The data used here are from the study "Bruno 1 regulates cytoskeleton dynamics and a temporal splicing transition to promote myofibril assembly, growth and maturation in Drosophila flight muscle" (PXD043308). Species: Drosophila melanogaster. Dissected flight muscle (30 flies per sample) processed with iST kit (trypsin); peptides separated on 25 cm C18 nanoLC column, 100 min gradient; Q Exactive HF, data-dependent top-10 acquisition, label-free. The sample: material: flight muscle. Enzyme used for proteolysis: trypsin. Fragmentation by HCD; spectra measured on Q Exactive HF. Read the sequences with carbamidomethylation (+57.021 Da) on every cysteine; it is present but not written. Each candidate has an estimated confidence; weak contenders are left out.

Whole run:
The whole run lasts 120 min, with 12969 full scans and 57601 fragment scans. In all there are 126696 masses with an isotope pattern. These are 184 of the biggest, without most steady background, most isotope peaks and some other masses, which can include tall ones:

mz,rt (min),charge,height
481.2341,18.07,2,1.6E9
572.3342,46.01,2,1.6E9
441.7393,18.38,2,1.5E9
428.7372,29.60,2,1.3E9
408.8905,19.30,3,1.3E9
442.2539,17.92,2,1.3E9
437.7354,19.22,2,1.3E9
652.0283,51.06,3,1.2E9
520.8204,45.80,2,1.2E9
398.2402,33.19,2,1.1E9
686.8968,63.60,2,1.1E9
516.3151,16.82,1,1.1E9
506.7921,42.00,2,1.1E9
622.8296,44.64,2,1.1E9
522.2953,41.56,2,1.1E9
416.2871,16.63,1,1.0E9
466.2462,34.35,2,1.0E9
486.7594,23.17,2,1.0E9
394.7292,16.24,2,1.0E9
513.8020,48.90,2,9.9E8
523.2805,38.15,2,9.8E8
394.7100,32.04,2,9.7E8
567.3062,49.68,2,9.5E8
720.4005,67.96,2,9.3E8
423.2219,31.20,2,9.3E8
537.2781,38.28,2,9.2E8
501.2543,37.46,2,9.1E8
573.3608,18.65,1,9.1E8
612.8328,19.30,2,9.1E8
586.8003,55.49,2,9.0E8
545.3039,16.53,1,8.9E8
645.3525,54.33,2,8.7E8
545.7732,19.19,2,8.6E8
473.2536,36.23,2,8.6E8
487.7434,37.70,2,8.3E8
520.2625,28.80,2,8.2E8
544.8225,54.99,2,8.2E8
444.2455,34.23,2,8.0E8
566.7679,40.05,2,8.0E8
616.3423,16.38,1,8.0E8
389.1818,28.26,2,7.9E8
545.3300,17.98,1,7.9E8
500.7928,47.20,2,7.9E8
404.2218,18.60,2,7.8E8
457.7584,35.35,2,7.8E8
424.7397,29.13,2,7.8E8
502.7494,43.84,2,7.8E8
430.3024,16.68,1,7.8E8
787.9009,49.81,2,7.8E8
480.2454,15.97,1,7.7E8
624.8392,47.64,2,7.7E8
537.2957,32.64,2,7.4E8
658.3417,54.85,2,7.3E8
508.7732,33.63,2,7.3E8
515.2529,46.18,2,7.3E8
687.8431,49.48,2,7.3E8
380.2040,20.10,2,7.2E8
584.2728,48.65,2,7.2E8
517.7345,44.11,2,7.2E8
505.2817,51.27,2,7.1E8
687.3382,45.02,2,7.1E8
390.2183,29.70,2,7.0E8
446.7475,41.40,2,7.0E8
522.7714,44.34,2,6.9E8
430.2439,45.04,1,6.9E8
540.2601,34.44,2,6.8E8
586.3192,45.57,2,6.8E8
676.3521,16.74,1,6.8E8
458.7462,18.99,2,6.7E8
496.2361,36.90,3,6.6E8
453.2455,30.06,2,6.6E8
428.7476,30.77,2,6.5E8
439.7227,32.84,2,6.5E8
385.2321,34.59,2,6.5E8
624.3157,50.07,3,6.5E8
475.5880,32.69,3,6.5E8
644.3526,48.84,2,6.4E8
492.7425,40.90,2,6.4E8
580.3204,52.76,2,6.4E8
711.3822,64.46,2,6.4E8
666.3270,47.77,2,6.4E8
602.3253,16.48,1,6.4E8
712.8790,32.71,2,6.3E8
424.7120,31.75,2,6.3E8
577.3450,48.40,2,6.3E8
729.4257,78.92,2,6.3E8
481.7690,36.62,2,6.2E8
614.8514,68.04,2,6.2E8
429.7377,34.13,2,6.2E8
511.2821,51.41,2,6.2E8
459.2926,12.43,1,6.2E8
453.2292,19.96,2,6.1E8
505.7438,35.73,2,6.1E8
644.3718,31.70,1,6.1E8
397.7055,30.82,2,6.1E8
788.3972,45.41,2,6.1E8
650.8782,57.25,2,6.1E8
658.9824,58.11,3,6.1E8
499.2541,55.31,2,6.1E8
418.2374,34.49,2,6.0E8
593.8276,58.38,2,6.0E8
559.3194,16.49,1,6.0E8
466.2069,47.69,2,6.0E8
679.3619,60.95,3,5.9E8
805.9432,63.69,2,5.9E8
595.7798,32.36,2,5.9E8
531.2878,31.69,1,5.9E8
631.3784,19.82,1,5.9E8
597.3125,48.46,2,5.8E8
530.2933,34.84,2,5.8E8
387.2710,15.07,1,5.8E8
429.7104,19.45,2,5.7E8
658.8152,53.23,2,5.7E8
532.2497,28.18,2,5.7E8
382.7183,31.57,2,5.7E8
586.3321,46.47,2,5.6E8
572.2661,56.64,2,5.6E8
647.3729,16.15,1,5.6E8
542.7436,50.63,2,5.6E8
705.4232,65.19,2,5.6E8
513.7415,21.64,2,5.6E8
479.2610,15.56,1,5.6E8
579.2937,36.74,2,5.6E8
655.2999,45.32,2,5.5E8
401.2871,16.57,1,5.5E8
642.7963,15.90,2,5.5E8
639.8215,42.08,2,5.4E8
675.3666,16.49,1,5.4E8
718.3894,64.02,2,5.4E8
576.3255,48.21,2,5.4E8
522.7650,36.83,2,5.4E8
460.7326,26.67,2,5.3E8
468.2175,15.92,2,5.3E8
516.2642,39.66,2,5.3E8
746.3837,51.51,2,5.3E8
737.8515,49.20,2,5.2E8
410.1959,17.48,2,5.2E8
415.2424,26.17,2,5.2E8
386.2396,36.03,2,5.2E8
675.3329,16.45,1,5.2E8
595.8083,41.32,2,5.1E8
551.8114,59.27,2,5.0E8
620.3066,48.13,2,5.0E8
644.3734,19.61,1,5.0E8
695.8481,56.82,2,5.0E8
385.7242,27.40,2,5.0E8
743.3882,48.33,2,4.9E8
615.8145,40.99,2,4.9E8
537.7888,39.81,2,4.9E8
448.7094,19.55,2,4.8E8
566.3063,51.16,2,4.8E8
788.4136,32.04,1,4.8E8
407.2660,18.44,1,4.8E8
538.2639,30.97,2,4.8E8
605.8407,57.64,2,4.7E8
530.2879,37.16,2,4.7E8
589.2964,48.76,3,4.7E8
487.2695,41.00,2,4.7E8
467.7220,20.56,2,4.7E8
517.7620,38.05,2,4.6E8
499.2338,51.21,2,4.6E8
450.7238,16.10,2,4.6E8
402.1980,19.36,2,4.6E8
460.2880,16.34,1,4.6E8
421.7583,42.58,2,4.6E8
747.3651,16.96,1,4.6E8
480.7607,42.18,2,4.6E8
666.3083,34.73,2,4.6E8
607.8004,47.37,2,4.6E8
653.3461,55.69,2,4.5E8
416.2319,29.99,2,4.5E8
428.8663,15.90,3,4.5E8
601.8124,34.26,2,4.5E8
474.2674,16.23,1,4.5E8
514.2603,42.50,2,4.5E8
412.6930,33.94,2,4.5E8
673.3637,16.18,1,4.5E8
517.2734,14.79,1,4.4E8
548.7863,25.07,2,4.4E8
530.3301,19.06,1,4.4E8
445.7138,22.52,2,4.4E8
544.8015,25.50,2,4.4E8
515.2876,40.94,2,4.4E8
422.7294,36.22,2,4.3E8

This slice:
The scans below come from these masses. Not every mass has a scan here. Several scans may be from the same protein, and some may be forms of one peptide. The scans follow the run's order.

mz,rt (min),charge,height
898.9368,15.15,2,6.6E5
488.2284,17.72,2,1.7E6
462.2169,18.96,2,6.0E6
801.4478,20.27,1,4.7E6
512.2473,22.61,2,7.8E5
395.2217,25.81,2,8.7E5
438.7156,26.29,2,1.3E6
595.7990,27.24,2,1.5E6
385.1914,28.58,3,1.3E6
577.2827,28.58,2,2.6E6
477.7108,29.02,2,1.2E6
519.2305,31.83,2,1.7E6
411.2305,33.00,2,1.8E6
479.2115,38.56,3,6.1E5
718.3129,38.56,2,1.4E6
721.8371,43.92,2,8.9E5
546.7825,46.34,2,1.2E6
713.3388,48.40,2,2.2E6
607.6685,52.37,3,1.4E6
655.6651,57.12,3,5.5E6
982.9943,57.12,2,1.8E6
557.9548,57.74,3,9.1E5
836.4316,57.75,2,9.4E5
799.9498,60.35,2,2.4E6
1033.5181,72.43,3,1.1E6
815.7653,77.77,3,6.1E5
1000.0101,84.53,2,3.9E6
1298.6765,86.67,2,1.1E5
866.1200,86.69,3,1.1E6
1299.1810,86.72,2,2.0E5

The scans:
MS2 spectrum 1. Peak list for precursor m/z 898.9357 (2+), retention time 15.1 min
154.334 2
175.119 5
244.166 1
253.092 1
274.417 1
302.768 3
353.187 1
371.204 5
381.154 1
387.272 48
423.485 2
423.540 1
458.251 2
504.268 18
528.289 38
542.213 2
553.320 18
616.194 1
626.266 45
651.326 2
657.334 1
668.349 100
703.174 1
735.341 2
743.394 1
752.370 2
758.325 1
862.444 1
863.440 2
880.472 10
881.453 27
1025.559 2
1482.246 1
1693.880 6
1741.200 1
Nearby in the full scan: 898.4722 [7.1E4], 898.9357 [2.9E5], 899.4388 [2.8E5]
Candidate peptides: unknown

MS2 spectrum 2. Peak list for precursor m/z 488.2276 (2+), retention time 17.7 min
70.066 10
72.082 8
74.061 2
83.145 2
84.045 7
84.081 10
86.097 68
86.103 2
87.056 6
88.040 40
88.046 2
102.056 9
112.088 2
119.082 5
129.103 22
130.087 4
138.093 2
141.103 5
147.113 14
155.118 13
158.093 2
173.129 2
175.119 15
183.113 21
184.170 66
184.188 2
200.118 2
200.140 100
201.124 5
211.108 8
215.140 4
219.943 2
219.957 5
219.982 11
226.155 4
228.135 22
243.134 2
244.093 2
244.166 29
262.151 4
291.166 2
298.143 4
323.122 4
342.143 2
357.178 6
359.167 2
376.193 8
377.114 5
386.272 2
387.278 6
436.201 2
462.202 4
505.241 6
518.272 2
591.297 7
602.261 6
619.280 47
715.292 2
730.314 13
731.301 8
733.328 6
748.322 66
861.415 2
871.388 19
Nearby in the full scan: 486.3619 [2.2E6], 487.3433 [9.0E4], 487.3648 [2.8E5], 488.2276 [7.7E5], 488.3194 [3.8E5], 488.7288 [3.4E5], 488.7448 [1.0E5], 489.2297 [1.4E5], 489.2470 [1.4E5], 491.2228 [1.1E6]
Candidate peptides: {"NLENENSR": 0.99}
From: Lamin-C (LamC, Q03427)
Assignments:
* 84.045 = imm E-H2O
* 86.097 = imm L/I
* 87.056 = a1
* 102.056 = imm E
* 112.088 = imm R-NH3
* 158.093 = y1-NH3
* 175.119 = y1
* 200.140 = a2
* 211.108 = b2-NH3
* 215.140 = internal LE-CO
* 228.135 = b2
* 243.134 = internal LE
* 244.093 = internal EN
* 262.151 = y2
* 357.178 = b3
* 359.167 = y3-NH3
* 376.193 = y3
* 505.241 = y4
* 619.280 = y5
* 730.314 = y6-H2O
* 731.301 = y6-NH3
* 748.322 = y6
* 861.415 = y7

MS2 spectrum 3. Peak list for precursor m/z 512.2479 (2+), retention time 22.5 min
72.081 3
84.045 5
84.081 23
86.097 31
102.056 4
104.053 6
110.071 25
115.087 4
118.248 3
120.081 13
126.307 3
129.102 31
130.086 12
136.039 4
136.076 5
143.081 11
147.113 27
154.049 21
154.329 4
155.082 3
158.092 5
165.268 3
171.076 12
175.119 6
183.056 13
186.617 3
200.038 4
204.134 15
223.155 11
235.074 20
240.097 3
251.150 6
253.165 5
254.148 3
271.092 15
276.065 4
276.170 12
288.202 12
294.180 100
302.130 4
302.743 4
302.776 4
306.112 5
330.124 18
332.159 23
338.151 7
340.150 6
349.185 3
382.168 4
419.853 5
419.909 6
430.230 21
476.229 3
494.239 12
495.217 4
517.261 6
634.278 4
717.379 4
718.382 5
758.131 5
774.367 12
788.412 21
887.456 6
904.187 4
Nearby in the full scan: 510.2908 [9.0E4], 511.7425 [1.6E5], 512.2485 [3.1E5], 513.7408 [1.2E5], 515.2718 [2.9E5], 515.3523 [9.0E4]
Candidate peptides: {"SM(+15.99)ASISPEGK as its M+1 isotope": 0.99}
From: NADPH--cytochrome P450 reductase (Cpr, Q27597)
Assignments:
* 84.045 = imm E-H2O
* 84.081 = imm K-NH3
* 86.097 = imm L/I
* 102.056 = imm E
* 104.053 = imm M
* 129.102 = y1-H2O
* 130.086 = y1-NH3
* 147.113 = y1
* 171.076 = b2-CH4SO
* 204.134 = y2
* 235.074 = b2
* 306.112 = b3
* 430.230 = y4
* 517.261 = y5
* 717.379 = y7
* 718.382 = y7 M+1
* 788.412 = y8

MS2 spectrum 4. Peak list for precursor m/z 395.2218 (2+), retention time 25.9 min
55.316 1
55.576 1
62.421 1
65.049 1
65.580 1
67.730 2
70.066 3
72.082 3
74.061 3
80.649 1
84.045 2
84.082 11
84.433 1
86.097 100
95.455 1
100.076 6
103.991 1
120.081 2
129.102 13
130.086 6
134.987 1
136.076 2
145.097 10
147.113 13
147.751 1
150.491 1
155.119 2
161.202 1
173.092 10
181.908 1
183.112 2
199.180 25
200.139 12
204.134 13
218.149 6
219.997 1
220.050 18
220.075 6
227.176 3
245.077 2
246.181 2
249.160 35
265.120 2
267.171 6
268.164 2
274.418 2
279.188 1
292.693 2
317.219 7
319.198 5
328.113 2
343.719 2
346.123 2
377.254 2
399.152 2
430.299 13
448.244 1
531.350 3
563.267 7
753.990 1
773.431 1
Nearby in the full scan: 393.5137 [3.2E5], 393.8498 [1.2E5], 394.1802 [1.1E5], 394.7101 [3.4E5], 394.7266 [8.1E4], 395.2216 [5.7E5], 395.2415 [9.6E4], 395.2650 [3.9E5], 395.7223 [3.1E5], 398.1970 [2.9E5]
Candidate peptides: {"LLDETAK": 0.98}
From: Lamin-C (LamC, Q03427)
Assignments:
* 74.061 = imm T
* 84.045 = imm E-H2O
* 84.082 = imm K-NH3
* 86.097 = imm L/I
* 129.102 = y1-H2O
* 130.086 = y1-NH3
* 145.097 = internal TA-CO
* 147.113 = y1
* 173.092 = internal TA
* 199.180 = a2
* 200.139 = y2-H2O
* 218.149 = y2
* 227.176 = b2
* 245.077 = internal DE
* 319.198 = y3
* 328.113 = internal DET-H2O
* 346.123 = internal DET
* 448.244 = y4
* 563.267 = y5

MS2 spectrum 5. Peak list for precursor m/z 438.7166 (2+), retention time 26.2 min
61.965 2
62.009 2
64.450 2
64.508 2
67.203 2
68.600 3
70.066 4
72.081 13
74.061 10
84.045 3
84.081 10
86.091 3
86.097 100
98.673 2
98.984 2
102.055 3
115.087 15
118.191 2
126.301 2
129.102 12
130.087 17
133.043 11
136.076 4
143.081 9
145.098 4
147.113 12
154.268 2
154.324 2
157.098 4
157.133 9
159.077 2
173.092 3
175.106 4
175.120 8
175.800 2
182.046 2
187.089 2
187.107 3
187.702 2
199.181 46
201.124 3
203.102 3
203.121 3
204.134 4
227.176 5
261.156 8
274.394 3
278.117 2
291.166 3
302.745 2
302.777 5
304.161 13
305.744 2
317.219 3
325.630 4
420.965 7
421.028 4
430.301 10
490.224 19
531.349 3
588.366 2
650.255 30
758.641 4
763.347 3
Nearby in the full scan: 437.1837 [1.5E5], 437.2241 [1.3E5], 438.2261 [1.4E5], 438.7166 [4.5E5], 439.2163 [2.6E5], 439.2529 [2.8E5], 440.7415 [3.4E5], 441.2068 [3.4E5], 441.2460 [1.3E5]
Candidate peptides: {"LLCGEER": 0.95}
From: Lamin-C (LamC, Q03427)
Assignments:
* 84.045 = imm E-H2O
* 86.097 = imm L/I
* 102.055 = imm E
* 133.043 = imm C(cam)
* 175.120 = y1
* 199.181 = a2
* 227.176 = b2
* 304.161 = y2
* 325.630 = y5++
* 490.224 = y4
* 650.255 = y5
* 763.347 = y6

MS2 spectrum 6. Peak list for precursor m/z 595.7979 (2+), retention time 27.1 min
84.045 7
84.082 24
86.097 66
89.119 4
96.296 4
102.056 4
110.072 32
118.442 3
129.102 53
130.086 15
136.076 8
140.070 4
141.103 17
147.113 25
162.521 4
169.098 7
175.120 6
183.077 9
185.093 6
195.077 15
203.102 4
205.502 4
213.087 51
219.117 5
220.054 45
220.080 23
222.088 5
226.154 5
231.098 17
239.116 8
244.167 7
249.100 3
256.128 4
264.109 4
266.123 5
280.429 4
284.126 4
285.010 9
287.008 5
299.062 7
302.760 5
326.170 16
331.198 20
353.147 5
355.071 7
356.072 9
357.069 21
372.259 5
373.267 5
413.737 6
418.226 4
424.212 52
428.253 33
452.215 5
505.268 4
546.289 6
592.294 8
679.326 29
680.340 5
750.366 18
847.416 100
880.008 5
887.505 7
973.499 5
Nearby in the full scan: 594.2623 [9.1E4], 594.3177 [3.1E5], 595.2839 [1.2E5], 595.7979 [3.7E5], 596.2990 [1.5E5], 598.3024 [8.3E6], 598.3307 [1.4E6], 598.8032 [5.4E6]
Candidate peptides: {"ETIPASSSSPSK": 0.98}
From: Phosphatidylserine synthase (Pss, Q9VPD3)
Assignments:
* 84.045 = imm E-H2O
* 84.082 = imm K-NH3
* 86.097 = imm L/I
* 102.056 = a1
* 129.102 = y1-H2O
* 130.086 = y1-NH3
* 141.103 = internal PA-CO
* 147.113 = y1
* 169.098 = internal PA
* 185.093 = internal SP
* 203.102 = a2
* 213.087 = b2-H2O
* 231.098 = b2
* 256.128 = internal PAS
* 326.170 = b3-H2O
* 331.198 = y3
* 418.226 = y4
* 424.212 = y9++
* 592.294 = y6
* 679.326 = y7
* 750.366 = y8
* 847.416 = y9

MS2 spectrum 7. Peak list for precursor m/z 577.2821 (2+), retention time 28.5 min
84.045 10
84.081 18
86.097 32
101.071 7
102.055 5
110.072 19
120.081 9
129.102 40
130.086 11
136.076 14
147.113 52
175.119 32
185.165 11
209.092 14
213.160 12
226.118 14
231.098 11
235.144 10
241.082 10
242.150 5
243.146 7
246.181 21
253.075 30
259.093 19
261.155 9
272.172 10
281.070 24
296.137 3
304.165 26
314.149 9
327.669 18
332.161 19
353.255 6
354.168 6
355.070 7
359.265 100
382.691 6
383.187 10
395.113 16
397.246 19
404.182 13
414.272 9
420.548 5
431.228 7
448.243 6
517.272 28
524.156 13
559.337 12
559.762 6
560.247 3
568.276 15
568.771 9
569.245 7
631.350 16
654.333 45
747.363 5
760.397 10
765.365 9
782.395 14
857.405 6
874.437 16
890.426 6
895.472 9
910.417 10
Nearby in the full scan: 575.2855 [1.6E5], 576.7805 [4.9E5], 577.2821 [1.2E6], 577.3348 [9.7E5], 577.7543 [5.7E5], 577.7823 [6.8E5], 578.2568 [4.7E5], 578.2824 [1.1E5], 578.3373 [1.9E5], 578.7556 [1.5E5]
Candidate peptides: {"EELQHLNDR": 0.99}
From: Lamin-C (LamC, Q03427)
Assignments:
* 84.045 = imm E-H2O
* 86.097 = imm L/I
* 101.071 = imm Q
* 102.055 = a1
* 110.072 = imm H
* 175.119 = y1
* 231.098 = a2
* 241.082 = b2-H2O
* 259.093 = b2
* 327.669 = y5++
* 354.168 = b3-H2O
* 382.691 = y6-H2O++
* 383.187 = y6-NH3++
* 404.182 = y3
* 448.243 = y7++
* 517.272 = y4
* 568.276 = p-H2O++
* 568.771 = p-NH3++
* 654.333 = y5
* 765.365 = y6-NH3
* 782.395 = y6
* 895.472 = y7

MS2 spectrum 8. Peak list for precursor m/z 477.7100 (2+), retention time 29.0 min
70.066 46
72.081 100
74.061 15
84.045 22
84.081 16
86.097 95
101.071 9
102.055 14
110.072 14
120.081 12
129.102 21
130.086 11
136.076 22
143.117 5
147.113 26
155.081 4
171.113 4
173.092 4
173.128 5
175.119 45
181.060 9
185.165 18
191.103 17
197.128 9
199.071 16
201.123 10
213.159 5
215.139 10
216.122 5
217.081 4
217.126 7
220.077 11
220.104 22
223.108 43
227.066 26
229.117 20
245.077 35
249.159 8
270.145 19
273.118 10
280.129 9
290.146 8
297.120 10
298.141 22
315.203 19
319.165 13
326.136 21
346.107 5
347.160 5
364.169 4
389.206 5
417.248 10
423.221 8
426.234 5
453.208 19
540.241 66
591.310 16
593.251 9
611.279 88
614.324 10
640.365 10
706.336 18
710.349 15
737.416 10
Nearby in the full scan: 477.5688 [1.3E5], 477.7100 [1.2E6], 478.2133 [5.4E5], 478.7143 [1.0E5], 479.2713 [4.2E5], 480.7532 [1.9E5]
Candidate peptides: {"EDVASYDR": 0.99}
From: Lamin-C (LamC, Q03427)
Assignments:
* 72.081 = imm V
* 84.045 = imm E-H2O
* 102.055 = a1
* 136.076 = imm Y
* 175.119 = y1
* 217.081 = a2
* 227.066 = b2-H2O
* 245.077 = b2
* 273.118 = y2-NH3
* 290.146 = y2
* 326.136 = b3-H2O
* 347.160 = y6-NH3++
* 453.208 = y3
* 540.241 = y4
* 611.279 = y5
* 710.349 = y6

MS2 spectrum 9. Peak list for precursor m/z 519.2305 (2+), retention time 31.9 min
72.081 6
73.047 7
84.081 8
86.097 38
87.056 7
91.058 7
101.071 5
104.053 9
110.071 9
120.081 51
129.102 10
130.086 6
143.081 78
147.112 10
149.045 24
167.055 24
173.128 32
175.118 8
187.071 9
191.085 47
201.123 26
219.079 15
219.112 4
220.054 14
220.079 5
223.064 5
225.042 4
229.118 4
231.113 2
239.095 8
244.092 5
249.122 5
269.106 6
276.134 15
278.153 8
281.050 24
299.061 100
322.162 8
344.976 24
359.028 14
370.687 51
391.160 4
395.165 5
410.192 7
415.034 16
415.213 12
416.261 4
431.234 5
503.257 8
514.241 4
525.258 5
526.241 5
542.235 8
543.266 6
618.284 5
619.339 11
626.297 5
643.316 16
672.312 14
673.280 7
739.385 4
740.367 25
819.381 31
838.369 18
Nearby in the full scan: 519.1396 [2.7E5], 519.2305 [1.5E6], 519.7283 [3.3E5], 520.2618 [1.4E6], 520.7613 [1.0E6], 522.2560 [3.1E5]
Candidate peptides: {"SMFEQHMK": 0.99}
From: carnitine O-palmitoyltransferase (whd, Q9V3K9)
Assignments:
* 84.081 = imm K-NH3
* 101.071 = imm Q
* 104.053 = imm M
* 110.071 = imm H
* 120.081 = imm F
* 129.102 = y1-H2O
* 130.086 = y1-NH3
* 147.112 = y1
* 191.085 = a2
* 219.079 = b2
* 278.153 = y2
* 395.165 = internal EQH
* 410.192 = y6++
* 415.213 = y3
* 525.258 = y4-H2O
* 526.241 = y4-NH3
* 542.235 = internal FEQH
* 543.266 = y4
* 672.312 = y5
* 819.381 = y6

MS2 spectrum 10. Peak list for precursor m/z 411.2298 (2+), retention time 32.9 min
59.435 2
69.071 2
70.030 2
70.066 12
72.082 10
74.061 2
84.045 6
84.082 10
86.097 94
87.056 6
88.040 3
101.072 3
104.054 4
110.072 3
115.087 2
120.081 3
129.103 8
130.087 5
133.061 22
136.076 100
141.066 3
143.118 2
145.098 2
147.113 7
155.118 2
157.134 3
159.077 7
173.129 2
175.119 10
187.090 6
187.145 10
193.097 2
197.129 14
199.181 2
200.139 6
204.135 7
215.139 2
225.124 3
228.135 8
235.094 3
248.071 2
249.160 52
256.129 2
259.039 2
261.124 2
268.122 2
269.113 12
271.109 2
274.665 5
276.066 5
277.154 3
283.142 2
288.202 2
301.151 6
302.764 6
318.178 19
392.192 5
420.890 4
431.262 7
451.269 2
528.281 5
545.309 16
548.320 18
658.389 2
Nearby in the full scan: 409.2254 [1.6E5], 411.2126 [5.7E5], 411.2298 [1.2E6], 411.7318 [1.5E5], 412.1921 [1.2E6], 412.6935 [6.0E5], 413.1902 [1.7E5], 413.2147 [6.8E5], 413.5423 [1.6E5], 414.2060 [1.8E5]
Candidate peptides: {"YINLNGK": 0.99}
From: Heterogeneous nuclear ribonucleoprotein 27C (Hrb27C, P48809)
Assignments:
* 84.082 = imm K-NH3
* 86.097 = imm L/I
* 87.056 = imm N
* 129.103 = y1-H2O
* 130.087 = y1-NH3
* 136.076 = imm Y
* 147.113 = y1
* 200.139 = internal IN-CO
* 204.135 = y2
* 228.135 = internal IN
* 249.160 = a2
* 277.154 = b2
* 301.151 = y3-NH3
* 318.178 = y3
* 431.262 = y4
* 528.281 = y5-NH3
* 545.309 = y5
* 658.389 = y6

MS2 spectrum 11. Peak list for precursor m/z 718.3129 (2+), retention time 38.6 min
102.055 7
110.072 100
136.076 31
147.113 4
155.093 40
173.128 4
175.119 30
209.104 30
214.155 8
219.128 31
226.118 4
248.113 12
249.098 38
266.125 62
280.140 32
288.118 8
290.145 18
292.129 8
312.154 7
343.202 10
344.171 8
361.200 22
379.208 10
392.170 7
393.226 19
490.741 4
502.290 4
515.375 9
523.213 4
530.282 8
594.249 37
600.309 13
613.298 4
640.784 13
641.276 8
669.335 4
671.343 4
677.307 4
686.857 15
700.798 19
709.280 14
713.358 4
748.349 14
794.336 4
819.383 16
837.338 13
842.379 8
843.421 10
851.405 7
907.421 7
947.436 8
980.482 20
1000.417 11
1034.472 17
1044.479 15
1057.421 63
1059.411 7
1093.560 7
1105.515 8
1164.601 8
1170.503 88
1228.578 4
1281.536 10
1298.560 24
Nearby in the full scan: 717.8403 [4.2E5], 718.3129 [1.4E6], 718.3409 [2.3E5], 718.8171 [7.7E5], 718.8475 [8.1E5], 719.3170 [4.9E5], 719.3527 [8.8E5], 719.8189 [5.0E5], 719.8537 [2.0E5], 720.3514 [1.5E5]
Candidate peptides: {"HQLGYQDAMCGR": 0.99}
From: carnitine O-palmitoyltransferase (whd, Q9V3K9)
Assignments:
* 110.072 = imm H
* 136.076 = imm Y
* 175.119 = y1
* 248.113 = b2-H2O
* 249.098 = b2-NH3
* 266.125 = b2
* 292.129 = internal YQ
* 361.200 = b3-H2O
* 379.208 = b3
* 392.170 = y3
* 523.213 = y4
* 594.249 = y5
* 640.784 = y11-H2O++
* 641.276 = y11-NH3++
* 709.280 = y6
* 837.338 = y7
* 842.379 = b7
* 1057.421 = y9
* 1170.503 = y10
* 1281.536 = y11-NH3
* 1298.560 = y11
Looks chimeric with: AHALHIELM(+15.99)DDR (2+, m/z 718.85): b2 209.104, b3 280.140, y2 290.145, b4 393.226, b5 530.282, y6 794.336, y7 907.421, y8 1044.479

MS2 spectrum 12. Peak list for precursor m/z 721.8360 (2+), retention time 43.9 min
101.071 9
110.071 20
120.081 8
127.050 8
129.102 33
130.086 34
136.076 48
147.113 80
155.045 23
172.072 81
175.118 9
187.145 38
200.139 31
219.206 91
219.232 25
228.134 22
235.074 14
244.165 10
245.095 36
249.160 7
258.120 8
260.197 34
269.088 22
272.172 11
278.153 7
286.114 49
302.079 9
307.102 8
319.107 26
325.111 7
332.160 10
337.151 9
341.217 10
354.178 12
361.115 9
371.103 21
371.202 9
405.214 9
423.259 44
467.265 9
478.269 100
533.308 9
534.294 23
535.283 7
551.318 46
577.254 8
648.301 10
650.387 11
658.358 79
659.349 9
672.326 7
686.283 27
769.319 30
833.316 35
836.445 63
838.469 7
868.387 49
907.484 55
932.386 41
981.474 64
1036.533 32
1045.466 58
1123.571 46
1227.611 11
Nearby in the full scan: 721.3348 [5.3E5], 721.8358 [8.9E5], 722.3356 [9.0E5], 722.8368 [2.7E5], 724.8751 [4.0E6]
Candidate peptides: {"GNM(+15.99)SEADAVQYIK as its M+1 isotope": 0.99}
From: NADPH--cytochrome P450 reductase (Cpr, Q27597)
Assignments:
* 101.071 = imm Q
* 129.102 = y1-H2O
* 130.086 = y1-NH3
* 136.076 = imm Y
* 147.113 = y1
* 155.045 = b2-NH3
* 172.072 = b2
* 260.197 = y2
* 302.079 = b3-NH3
* 319.107 = b3
* 405.214 = internal QYI
* 423.259 = y3
* 533.308 = y4-H2O
* 534.294 = y4-NH3
* 551.318 = y4
* 650.387 = y5
* 836.445 = y7
* 907.484 = y8
* 1036.533 = y9
* 1123.571 = y10

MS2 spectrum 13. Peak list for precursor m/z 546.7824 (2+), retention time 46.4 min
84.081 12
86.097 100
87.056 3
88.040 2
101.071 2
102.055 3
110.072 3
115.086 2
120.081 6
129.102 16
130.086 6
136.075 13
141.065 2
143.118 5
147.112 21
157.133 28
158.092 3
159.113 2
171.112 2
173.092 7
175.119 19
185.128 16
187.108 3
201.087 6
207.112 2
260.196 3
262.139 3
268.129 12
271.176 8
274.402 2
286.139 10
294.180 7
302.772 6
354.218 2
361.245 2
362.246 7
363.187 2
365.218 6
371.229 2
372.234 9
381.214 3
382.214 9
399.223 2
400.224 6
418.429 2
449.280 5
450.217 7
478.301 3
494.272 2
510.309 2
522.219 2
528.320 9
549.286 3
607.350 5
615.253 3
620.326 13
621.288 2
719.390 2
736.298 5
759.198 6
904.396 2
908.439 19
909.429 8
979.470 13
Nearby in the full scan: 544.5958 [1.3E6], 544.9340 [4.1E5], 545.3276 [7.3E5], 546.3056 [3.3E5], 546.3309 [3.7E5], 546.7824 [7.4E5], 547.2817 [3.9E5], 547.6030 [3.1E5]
Candidate peptides: {"IAGDEELAFK": 0.99}
From: Lamin-C (LamC, Q03427)
Assignments:
* 84.081 = imm K-NH3
* 86.097 = imm L/I
* 88.040 = imm D
* 102.055 = imm E
* 120.081 = imm F
* 129.102 = y1-H2O
* 130.086 = y1-NH3
* 147.112 = y1
* 157.133 = a2
* 185.128 = b2
* 294.180 = y2
* 365.218 = y3
* 478.301 = y4
* 908.439 = y8
* 979.470 = y9
Looks chimeric with: KYDDVDVSVAVSTDK (3+, m/z 547.61): y2 262.139, y3 363.187, y4 450.217, b4 522.219, y5 549.286, y6 620.326, b5 621.288, y7 719.390

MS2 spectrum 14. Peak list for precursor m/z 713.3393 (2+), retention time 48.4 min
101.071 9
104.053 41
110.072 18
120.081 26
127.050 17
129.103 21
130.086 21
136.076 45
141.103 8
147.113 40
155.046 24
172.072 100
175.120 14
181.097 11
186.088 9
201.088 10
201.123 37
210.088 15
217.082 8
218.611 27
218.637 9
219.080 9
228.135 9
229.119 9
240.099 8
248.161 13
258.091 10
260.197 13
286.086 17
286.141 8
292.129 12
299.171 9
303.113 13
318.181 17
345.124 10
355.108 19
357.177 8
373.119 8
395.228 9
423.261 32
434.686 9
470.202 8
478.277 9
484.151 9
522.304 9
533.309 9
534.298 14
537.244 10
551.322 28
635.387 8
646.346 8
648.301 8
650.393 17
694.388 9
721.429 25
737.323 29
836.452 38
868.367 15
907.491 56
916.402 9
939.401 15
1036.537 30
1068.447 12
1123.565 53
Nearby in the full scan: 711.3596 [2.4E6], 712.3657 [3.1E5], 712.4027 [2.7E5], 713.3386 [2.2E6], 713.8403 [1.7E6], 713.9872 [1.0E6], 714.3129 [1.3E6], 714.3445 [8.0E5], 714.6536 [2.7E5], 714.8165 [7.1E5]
Candidate peptides: {"GNMSEADAVQYIK": 0.99}
From: NADPH--cytochrome P450 reductase (Cpr, Q27597)
Assignments:
* 101.071 = imm Q
* 104.053 = imm M
* 129.103 = y1-H2O
* 130.086 = y1-NH3
* 136.076 = imm Y
* 147.113 = y1
* 155.046 = b2-NH3
* 172.072 = b2
* 201.088 = internal EA
* 217.082 = internal SE
* 219.080 = internal MS
* 228.135 = internal VQ
* 260.197 = y2
* 286.086 = b3-NH3
* 286.141 = internal DAV
* 292.129 = internal QY
* 299.171 = internal AVQ
* 303.113 = b3
* 357.177 = internal ADAV
* 373.119 = b4-NH3
* 423.261 = y3
* 533.309 = y4-H2O
* 534.298 = y4-NH3
* 551.322 = y4
* 650.393 = y5
* 721.429 = y6
* 836.452 = y7
* 907.491 = y8
* 1036.537 = y9
* 1123.565 = y10

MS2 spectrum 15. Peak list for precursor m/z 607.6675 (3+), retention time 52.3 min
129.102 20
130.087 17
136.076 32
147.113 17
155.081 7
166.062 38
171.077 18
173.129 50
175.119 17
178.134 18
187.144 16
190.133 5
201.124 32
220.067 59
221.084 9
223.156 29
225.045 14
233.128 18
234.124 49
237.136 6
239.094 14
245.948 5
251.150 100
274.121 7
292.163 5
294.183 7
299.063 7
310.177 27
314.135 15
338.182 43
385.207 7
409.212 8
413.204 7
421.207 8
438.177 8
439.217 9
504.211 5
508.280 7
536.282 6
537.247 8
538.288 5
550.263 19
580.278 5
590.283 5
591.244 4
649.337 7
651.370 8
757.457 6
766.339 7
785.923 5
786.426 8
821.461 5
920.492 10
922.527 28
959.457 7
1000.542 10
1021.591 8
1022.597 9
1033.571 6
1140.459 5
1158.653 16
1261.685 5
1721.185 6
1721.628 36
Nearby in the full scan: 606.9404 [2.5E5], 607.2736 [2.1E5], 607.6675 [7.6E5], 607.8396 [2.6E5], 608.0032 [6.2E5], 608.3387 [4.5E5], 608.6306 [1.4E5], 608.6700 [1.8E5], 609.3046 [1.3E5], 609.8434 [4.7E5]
Candidate peptides: {"LHPTDVHVTAVLVEYK": 0.99}
From: NADPH--cytochrome P450 reductase (Cpr, Q27597)
Assignments:
* 129.102 = y1-H2O
* 130.087 = y1-NH3
* 136.076 = imm Y
* 147.113 = y1
* 223.156 = a2
* 251.150 = b2
* 292.163 = y2-H2O
* 310.177 = y2
* 314.135 = internal PTD
* 338.182 = internal HVT
* 413.204 = internal PTDV
* 421.207 = y3-H2O
* 439.217 = y3
* 536.282 = b10++
* 538.288 = y4
* 550.263 = internal PTDVH
* 651.370 = y5
* 785.923 = y14++
* 786.426 = y14++ M+1
* 922.527 = y8
* 1021.591 = y9
* 1022.597 = y9 M+1
* 1158.653 = y10

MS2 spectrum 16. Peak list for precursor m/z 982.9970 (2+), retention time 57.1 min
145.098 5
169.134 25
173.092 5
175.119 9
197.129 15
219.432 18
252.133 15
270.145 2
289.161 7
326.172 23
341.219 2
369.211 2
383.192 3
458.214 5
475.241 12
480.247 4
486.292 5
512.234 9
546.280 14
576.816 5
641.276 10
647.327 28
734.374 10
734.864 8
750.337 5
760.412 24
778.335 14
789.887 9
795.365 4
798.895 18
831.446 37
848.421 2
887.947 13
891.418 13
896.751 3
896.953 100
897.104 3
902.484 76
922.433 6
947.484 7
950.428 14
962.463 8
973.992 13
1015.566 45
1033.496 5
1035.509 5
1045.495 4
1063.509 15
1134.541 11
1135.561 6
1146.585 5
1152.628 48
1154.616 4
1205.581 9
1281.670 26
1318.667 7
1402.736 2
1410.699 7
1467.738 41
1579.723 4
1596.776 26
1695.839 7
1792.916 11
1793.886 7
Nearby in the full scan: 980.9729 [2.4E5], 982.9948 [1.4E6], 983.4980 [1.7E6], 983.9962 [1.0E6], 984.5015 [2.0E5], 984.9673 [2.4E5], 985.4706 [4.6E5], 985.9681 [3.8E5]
Candidate peptides: {"ATPVEGEEHLAALTAWNR": 0.99}
From: carnitine O-palmitoyltransferase (whd, Q9V3K9)
Assignments:
* 145.098 = a2
* 169.134 = internal PV-CO
* 173.092 = b2
* 175.119 = y1
* 197.129 = internal PV
* 252.133 = b3-H2O
* 270.145 = b3
* 289.161 = y2
* 326.172 = internal PVE
* 341.219 = a4
* 369.211 = b4
* 383.192 = internal PVEG
* 458.214 = y3-NH3
* 475.241 = y3
* 480.247 = b5-H2O
* 512.234 = internal PVEGE
* 546.280 = y4
* 576.816 = y10++
* 641.276 = internal PVEGEE
* 647.327 = y5
* 734.374 = y13++
* 760.412 = y6
* 789.887 = y14-H2O++
* 798.895 = y14++
* 831.446 = y7
* 848.421 = y15++
* 887.947 = y16-H2O++
* 896.953 = y16++
* 902.484 = y8
* 922.433 = a9
* 947.484 = y17++
* 950.428 = b9
* 973.992 = p-H2O++
* 1015.566 = y9
* 1035.509 = a10
* 1045.495 = b10-H2O
* 1063.509 = b10
* 1134.541 = b11
* 1152.628 = y10
* 1205.581 = b12
* 1281.670 = y11
* 1318.667 = b13
* 1410.699 = y12
* 1467.738 = y13
* 1596.776 = y14
* 1695.839 = y15
* 1792.916 = y16

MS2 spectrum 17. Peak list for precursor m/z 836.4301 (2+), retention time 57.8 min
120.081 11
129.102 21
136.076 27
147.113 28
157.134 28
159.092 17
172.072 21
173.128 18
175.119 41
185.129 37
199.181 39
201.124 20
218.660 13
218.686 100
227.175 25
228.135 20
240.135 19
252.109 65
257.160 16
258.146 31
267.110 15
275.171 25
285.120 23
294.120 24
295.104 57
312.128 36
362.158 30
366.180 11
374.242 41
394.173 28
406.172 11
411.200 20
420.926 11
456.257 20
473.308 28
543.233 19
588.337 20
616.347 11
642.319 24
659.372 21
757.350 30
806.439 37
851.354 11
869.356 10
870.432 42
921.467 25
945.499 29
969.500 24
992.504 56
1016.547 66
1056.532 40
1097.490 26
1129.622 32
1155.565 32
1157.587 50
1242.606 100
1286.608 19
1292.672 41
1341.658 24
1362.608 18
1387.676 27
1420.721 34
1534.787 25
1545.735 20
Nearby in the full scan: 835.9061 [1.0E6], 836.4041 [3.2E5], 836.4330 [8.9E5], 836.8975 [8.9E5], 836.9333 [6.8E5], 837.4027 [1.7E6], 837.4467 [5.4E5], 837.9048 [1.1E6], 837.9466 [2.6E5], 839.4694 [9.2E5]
Candidate peptides: {"HNQYIASLEAELQR": 0.99}
From: Lamin-C (LamC, Q03427)
Assignments:
* 136.076 = imm Y
* 175.119 = y1
* 252.109 = b2
* 362.158 = b3-H2O
* 406.172 = internal NQY
* 543.233 = b4
* 616.347 = y5
* 945.499 = y8
* 1016.547 = y9
* 1129.622 = y10
* 1292.672 = y11
* 1420.721 = y12
* 1534.787 = y13

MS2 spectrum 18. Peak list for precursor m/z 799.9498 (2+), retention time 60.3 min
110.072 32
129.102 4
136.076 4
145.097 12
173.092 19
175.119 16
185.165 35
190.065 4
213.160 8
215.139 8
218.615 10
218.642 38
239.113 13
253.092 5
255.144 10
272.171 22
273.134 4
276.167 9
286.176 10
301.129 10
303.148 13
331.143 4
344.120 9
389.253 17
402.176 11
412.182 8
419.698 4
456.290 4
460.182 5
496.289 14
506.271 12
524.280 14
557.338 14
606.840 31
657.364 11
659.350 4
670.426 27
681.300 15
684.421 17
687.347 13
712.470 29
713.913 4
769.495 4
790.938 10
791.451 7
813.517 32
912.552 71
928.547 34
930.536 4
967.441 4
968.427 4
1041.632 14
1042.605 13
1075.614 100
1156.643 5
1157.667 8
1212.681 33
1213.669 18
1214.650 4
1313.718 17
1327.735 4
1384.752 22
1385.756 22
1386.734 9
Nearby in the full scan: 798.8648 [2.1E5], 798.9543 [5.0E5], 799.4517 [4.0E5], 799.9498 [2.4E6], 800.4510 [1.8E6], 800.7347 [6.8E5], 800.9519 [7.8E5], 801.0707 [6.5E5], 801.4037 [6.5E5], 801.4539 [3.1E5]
Candidate peptides: {"TALTHYLEITAIPR": 0.99}
From: NADPH--cytochrome P450 reductase (Cpr, Q27597)
Assignments:
* 110.072 = imm H
* 136.076 = imm Y
* 145.097 = a2
* 173.092 = b2
* 175.119 = y1
* 215.139 = internal LT
* 239.113 = internal TH
* 255.144 = y2-NH3
* 272.171 = y2
* 273.134 = internal HY-CO
* 286.176 = b3
* 301.129 = internal HY
* 402.176 = internal THY
* 456.290 = y4
* 496.289 = a5
* 506.271 = b5-H2O
* 524.280 = b5
* 557.338 = y5
* 606.840 = y10++
* 657.364 = y11++
* 659.350 = a6
* 670.426 = y6
* 687.347 = b6
* 713.913 = y12++
* 790.938 = p-H2O++
* 912.552 = y8
* 1075.614 = y9
* 1212.681 = y10
* 1214.650 = b11
* 1313.718 = y11
* 1327.735 = b12

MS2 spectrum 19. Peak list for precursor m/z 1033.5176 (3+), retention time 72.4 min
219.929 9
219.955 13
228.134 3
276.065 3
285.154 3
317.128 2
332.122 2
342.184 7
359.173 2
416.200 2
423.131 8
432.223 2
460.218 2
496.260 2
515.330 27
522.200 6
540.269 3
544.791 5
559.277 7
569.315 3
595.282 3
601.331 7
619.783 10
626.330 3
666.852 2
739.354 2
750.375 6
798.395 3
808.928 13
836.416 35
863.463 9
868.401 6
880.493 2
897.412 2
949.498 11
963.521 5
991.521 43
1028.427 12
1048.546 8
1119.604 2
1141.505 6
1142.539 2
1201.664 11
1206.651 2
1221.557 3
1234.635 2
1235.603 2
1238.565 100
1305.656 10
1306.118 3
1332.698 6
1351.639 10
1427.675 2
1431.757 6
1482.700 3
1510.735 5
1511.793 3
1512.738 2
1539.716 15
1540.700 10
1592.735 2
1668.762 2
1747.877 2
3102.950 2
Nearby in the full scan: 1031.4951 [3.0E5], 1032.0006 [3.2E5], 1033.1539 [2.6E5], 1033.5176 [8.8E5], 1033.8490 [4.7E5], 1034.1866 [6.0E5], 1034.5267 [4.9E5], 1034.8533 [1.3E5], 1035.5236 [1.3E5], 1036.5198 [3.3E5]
Candidate peptides: {"LIEHQELQPIMVQGMIPLCSWQYER": 0.99}
From: carnitine O-palmitoyltransferase (whd, Q9V3K9)
Assignments:
* 228.134 = internal VQ
* 285.154 = internal VQG
* 317.128 = internal QGM
* 342.184 = internal PIM
* 359.173 = internal MVQ
* 416.200 = internal MVQG
* 496.260 = b8++
* 544.791 = b9++
* 569.315 = internal PIMVQ
* 595.282 = y4
* 601.331 = b10++
* 619.783 = y9++
* 626.330 = internal PIMVQG
* 666.852 = b11++
* 750.375 = b6
* 808.928 = b14++
* 863.463 = b7
* 868.401 = y6
* 963.521 = a8
* 991.521 = b8
* 1028.427 = y7
* 1141.505 = y8
* 1201.664 = b10
* 1221.557 = y9-NH3
* 1238.565 = y9
* 1332.698 = b11
* 1351.639 = y10
* 1427.675 = y23-H2O++
* 1431.757 = b12
* 1482.700 = y11
* 1539.716 = y12
* 1747.877 = b15

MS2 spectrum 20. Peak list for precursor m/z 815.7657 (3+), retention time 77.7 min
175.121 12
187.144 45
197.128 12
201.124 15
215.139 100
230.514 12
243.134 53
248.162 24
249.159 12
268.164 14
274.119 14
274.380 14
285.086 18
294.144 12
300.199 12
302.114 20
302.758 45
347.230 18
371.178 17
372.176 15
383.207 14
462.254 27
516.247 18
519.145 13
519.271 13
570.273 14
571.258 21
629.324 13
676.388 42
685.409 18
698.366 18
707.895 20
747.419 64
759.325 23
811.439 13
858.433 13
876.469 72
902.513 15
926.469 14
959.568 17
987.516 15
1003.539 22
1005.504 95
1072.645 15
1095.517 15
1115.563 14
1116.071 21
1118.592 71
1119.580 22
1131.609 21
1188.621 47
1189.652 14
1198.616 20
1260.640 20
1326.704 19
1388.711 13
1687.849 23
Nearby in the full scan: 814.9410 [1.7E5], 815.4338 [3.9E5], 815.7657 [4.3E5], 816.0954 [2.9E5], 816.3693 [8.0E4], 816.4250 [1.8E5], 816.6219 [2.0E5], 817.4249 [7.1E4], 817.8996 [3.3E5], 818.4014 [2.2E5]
Candidate peptides: {"LTWDLKPCLAQIEEATIDVTK as its M+1 isotope": 0.99}
From: carnitine O-palmitoyltransferase (whd, Q9V3K9)
Assignments:
* 187.144 = a2
* 197.128 = b2-H2O
* 201.124 = internal VT
* 215.139 = b2
* 243.134 = internal IE
* 248.162 = y2
* 274.119 = internal CL
* 302.114 = internal WD
* 347.230 = y3
* 372.176 = internal IEE
* 383.207 = b3-H2O
* 462.254 = y4
* 516.247 = b4
* 570.273 = internal PCLAQ
* 629.324 = b5
* 676.388 = y6
* 747.419 = y7
* 876.469 = y8
* 926.469 = b16-H2O++
* 987.516 = y9-H2O
* 1005.504 = y9
* 1115.563 = y19++
* 1116.071 = y19++ M+1
* 1118.592 = y10
* 1198.616 = b10
* 1326.704 = b11
* 1687.849 = y15

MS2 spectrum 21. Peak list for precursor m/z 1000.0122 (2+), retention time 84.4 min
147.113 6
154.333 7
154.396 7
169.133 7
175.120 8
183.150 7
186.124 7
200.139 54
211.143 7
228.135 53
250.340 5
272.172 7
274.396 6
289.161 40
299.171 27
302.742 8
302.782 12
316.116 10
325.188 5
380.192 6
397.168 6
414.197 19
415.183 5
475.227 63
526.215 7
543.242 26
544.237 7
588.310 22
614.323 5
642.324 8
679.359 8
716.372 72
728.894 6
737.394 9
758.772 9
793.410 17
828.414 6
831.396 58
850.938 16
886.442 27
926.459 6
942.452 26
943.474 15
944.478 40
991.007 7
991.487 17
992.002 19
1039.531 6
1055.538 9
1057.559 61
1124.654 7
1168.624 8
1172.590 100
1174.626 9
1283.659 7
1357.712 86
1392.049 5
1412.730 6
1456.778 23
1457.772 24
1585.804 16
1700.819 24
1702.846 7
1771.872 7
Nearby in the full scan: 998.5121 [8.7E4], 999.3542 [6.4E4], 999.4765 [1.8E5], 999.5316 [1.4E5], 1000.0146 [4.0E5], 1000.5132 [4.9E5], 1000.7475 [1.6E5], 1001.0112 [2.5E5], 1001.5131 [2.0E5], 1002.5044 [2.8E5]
Candidate peptides: none found

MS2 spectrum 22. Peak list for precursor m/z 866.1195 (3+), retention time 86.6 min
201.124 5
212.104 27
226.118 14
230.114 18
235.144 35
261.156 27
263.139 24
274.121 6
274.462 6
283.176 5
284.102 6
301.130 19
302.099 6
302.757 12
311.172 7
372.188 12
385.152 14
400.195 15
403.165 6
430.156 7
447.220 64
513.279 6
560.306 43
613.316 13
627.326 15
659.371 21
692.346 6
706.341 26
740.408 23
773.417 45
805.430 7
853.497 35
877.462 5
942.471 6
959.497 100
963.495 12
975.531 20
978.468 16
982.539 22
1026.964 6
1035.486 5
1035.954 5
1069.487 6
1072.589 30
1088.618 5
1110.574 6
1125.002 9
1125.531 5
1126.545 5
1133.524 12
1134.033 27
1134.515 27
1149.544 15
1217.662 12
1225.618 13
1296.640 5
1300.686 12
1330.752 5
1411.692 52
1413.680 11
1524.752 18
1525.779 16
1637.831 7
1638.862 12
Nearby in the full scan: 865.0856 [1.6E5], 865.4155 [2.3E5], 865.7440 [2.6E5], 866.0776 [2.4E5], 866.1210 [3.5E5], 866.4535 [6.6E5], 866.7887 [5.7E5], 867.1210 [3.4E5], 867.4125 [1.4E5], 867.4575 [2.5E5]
Candidate peptides: {"VYVQHLLEQDADLIWNVIGENK": 0.99}
From: NADPH--cytochrome P450 reductase (Cpr, Q27597)
Assignments:
* 235.144 = a2
* 261.156 = y2
* 263.139 = b2
* 301.130 = internal WN
* 302.099 = internal DAD
* 372.188 = y3-H2O
* 400.195 = internal WNV
* 430.156 = internal QDAD
* 447.220 = y4
* 513.279 = internal IWNV
* 560.306 = y5
* 613.316 = b10++
* 627.326 = b5
* 659.371 = y6
* 706.341 = b12++
* 740.408 = b6
* 773.417 = y7
* 853.497 = b7
* 942.471 = y8-NH3
* 959.497 = y8
* 982.539 = b8
* 1072.589 = y9
* 1110.574 = b9
* 1225.618 = b10
* 1296.640 = b11
* 1300.686 = y11
* 1411.692 = b12
* 1524.752 = b13
* 1637.831 = b14

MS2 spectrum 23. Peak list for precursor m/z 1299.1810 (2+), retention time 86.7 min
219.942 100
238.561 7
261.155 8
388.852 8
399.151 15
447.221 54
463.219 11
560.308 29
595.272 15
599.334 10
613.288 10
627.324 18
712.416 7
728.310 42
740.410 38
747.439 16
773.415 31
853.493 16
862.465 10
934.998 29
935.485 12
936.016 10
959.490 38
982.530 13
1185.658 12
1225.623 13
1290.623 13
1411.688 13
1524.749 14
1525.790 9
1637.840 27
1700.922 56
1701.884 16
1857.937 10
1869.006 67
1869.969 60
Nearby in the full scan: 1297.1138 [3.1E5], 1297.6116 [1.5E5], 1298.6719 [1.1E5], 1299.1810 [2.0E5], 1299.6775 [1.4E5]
Candidate peptides: {"VYVQHLLEQDADLIWNVIGENK as its M+1 isotope": 0.99}
From: NADPH--cytochrome P450 reductase (Cpr, Q27597)
Assignments:
* 261.155 = y2
* 447.221 = y4
* 560.308 = y5
* 599.334 = a5
* 627.324 = b5
* 712.416 = a6
* 740.410 = b6
* 773.415 = y7
* 853.493 = b7
* 959.490 = y8
* 982.530 = b8
* 1185.658 = y10
* 1225.623 = b10
* 1411.688 = b12
* 1524.749 = b13
* 1637.840 = b14

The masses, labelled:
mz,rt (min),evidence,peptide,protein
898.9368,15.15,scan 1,no label,-
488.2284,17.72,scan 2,NLENENSR,LamC
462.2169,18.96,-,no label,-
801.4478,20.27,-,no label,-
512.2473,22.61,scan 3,SM(+15.99)ASISPEGK as its M+1 isotope,Cpr
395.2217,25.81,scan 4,LLDETAK,LamC
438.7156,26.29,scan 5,LLCGEER,LamC
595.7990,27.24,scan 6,ETIPASSSSPSK,Pss
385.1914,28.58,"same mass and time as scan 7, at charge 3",EELQHLNDR,LamC
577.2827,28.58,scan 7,EELQHLNDR,LamC
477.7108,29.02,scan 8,EDVASYDR,LamC
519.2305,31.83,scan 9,SMFEQHMK,whd
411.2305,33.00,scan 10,YINLNGK,Hrb27C
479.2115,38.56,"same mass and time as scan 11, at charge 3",HQLGYQDAMCGR,whd
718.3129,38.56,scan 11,HQLGYQDAMCGR,whd
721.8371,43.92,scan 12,GNM(+15.99)SEADAVQYIK as its M+1 isotope,Cpr
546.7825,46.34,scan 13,IAGDEELAFK,LamC
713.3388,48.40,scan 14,GNMSEADAVQYIK,Cpr
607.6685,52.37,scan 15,LHPTDVHVTAVLVEYK,Cpr
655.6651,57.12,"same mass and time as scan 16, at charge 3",ATPVEGEEHLAALTAWNR,whd
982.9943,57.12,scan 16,ATPVEGEEHLAALTAWNR,whd
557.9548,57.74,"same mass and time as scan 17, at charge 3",HNQYIASLEAELQR,LamC
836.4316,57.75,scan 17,HNQYIASLEAELQR,LamC
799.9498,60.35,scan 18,TALTHYLEITAIPR,Cpr
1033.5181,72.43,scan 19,LIEHQELQPIMVQGMIPLCSWQYER,whd
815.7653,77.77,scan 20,LTWDLKPCLAQIEEATIDVTK as its M+1 isotope,whd
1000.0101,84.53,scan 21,no label,-
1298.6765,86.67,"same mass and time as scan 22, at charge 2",VYVQHLLEQDADLIWNVIGENK,Cpr
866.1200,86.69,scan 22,VYVQHLLEQDADLIWNVIGENK,Cpr
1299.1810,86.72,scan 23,VYVQHLLEQDADLIWNVIGENK as its M+1 isotope,Cpr

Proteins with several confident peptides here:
- Scans 2, 4, 5, 7, 8, 13 and 17: 7 peptides of Lamin-C (LamC, Q03427). These scans cover residues 48-56, 66-73, 106-112, 349-362, 394-400, 512-521 and 573-580 of its 621 residues.
- Scans 3, 12, 14, 15, 18, 22 and 23: 5 peptides of NADPH--cytochrome P450 reductase (Cpr, Q27597). These scans cover residues 373-386, 408-417, 468-483, 604-625 and 653-665 of its 679 residues.
- Scans 9, 11, 16, 19 and 20: 5 peptides of carnitine O-palmitoyltransferase (whd, Q9V3K9). These scans cover residues 285-309, 370-387, 516-536, 637-648 and 760-767 of its 782 residues.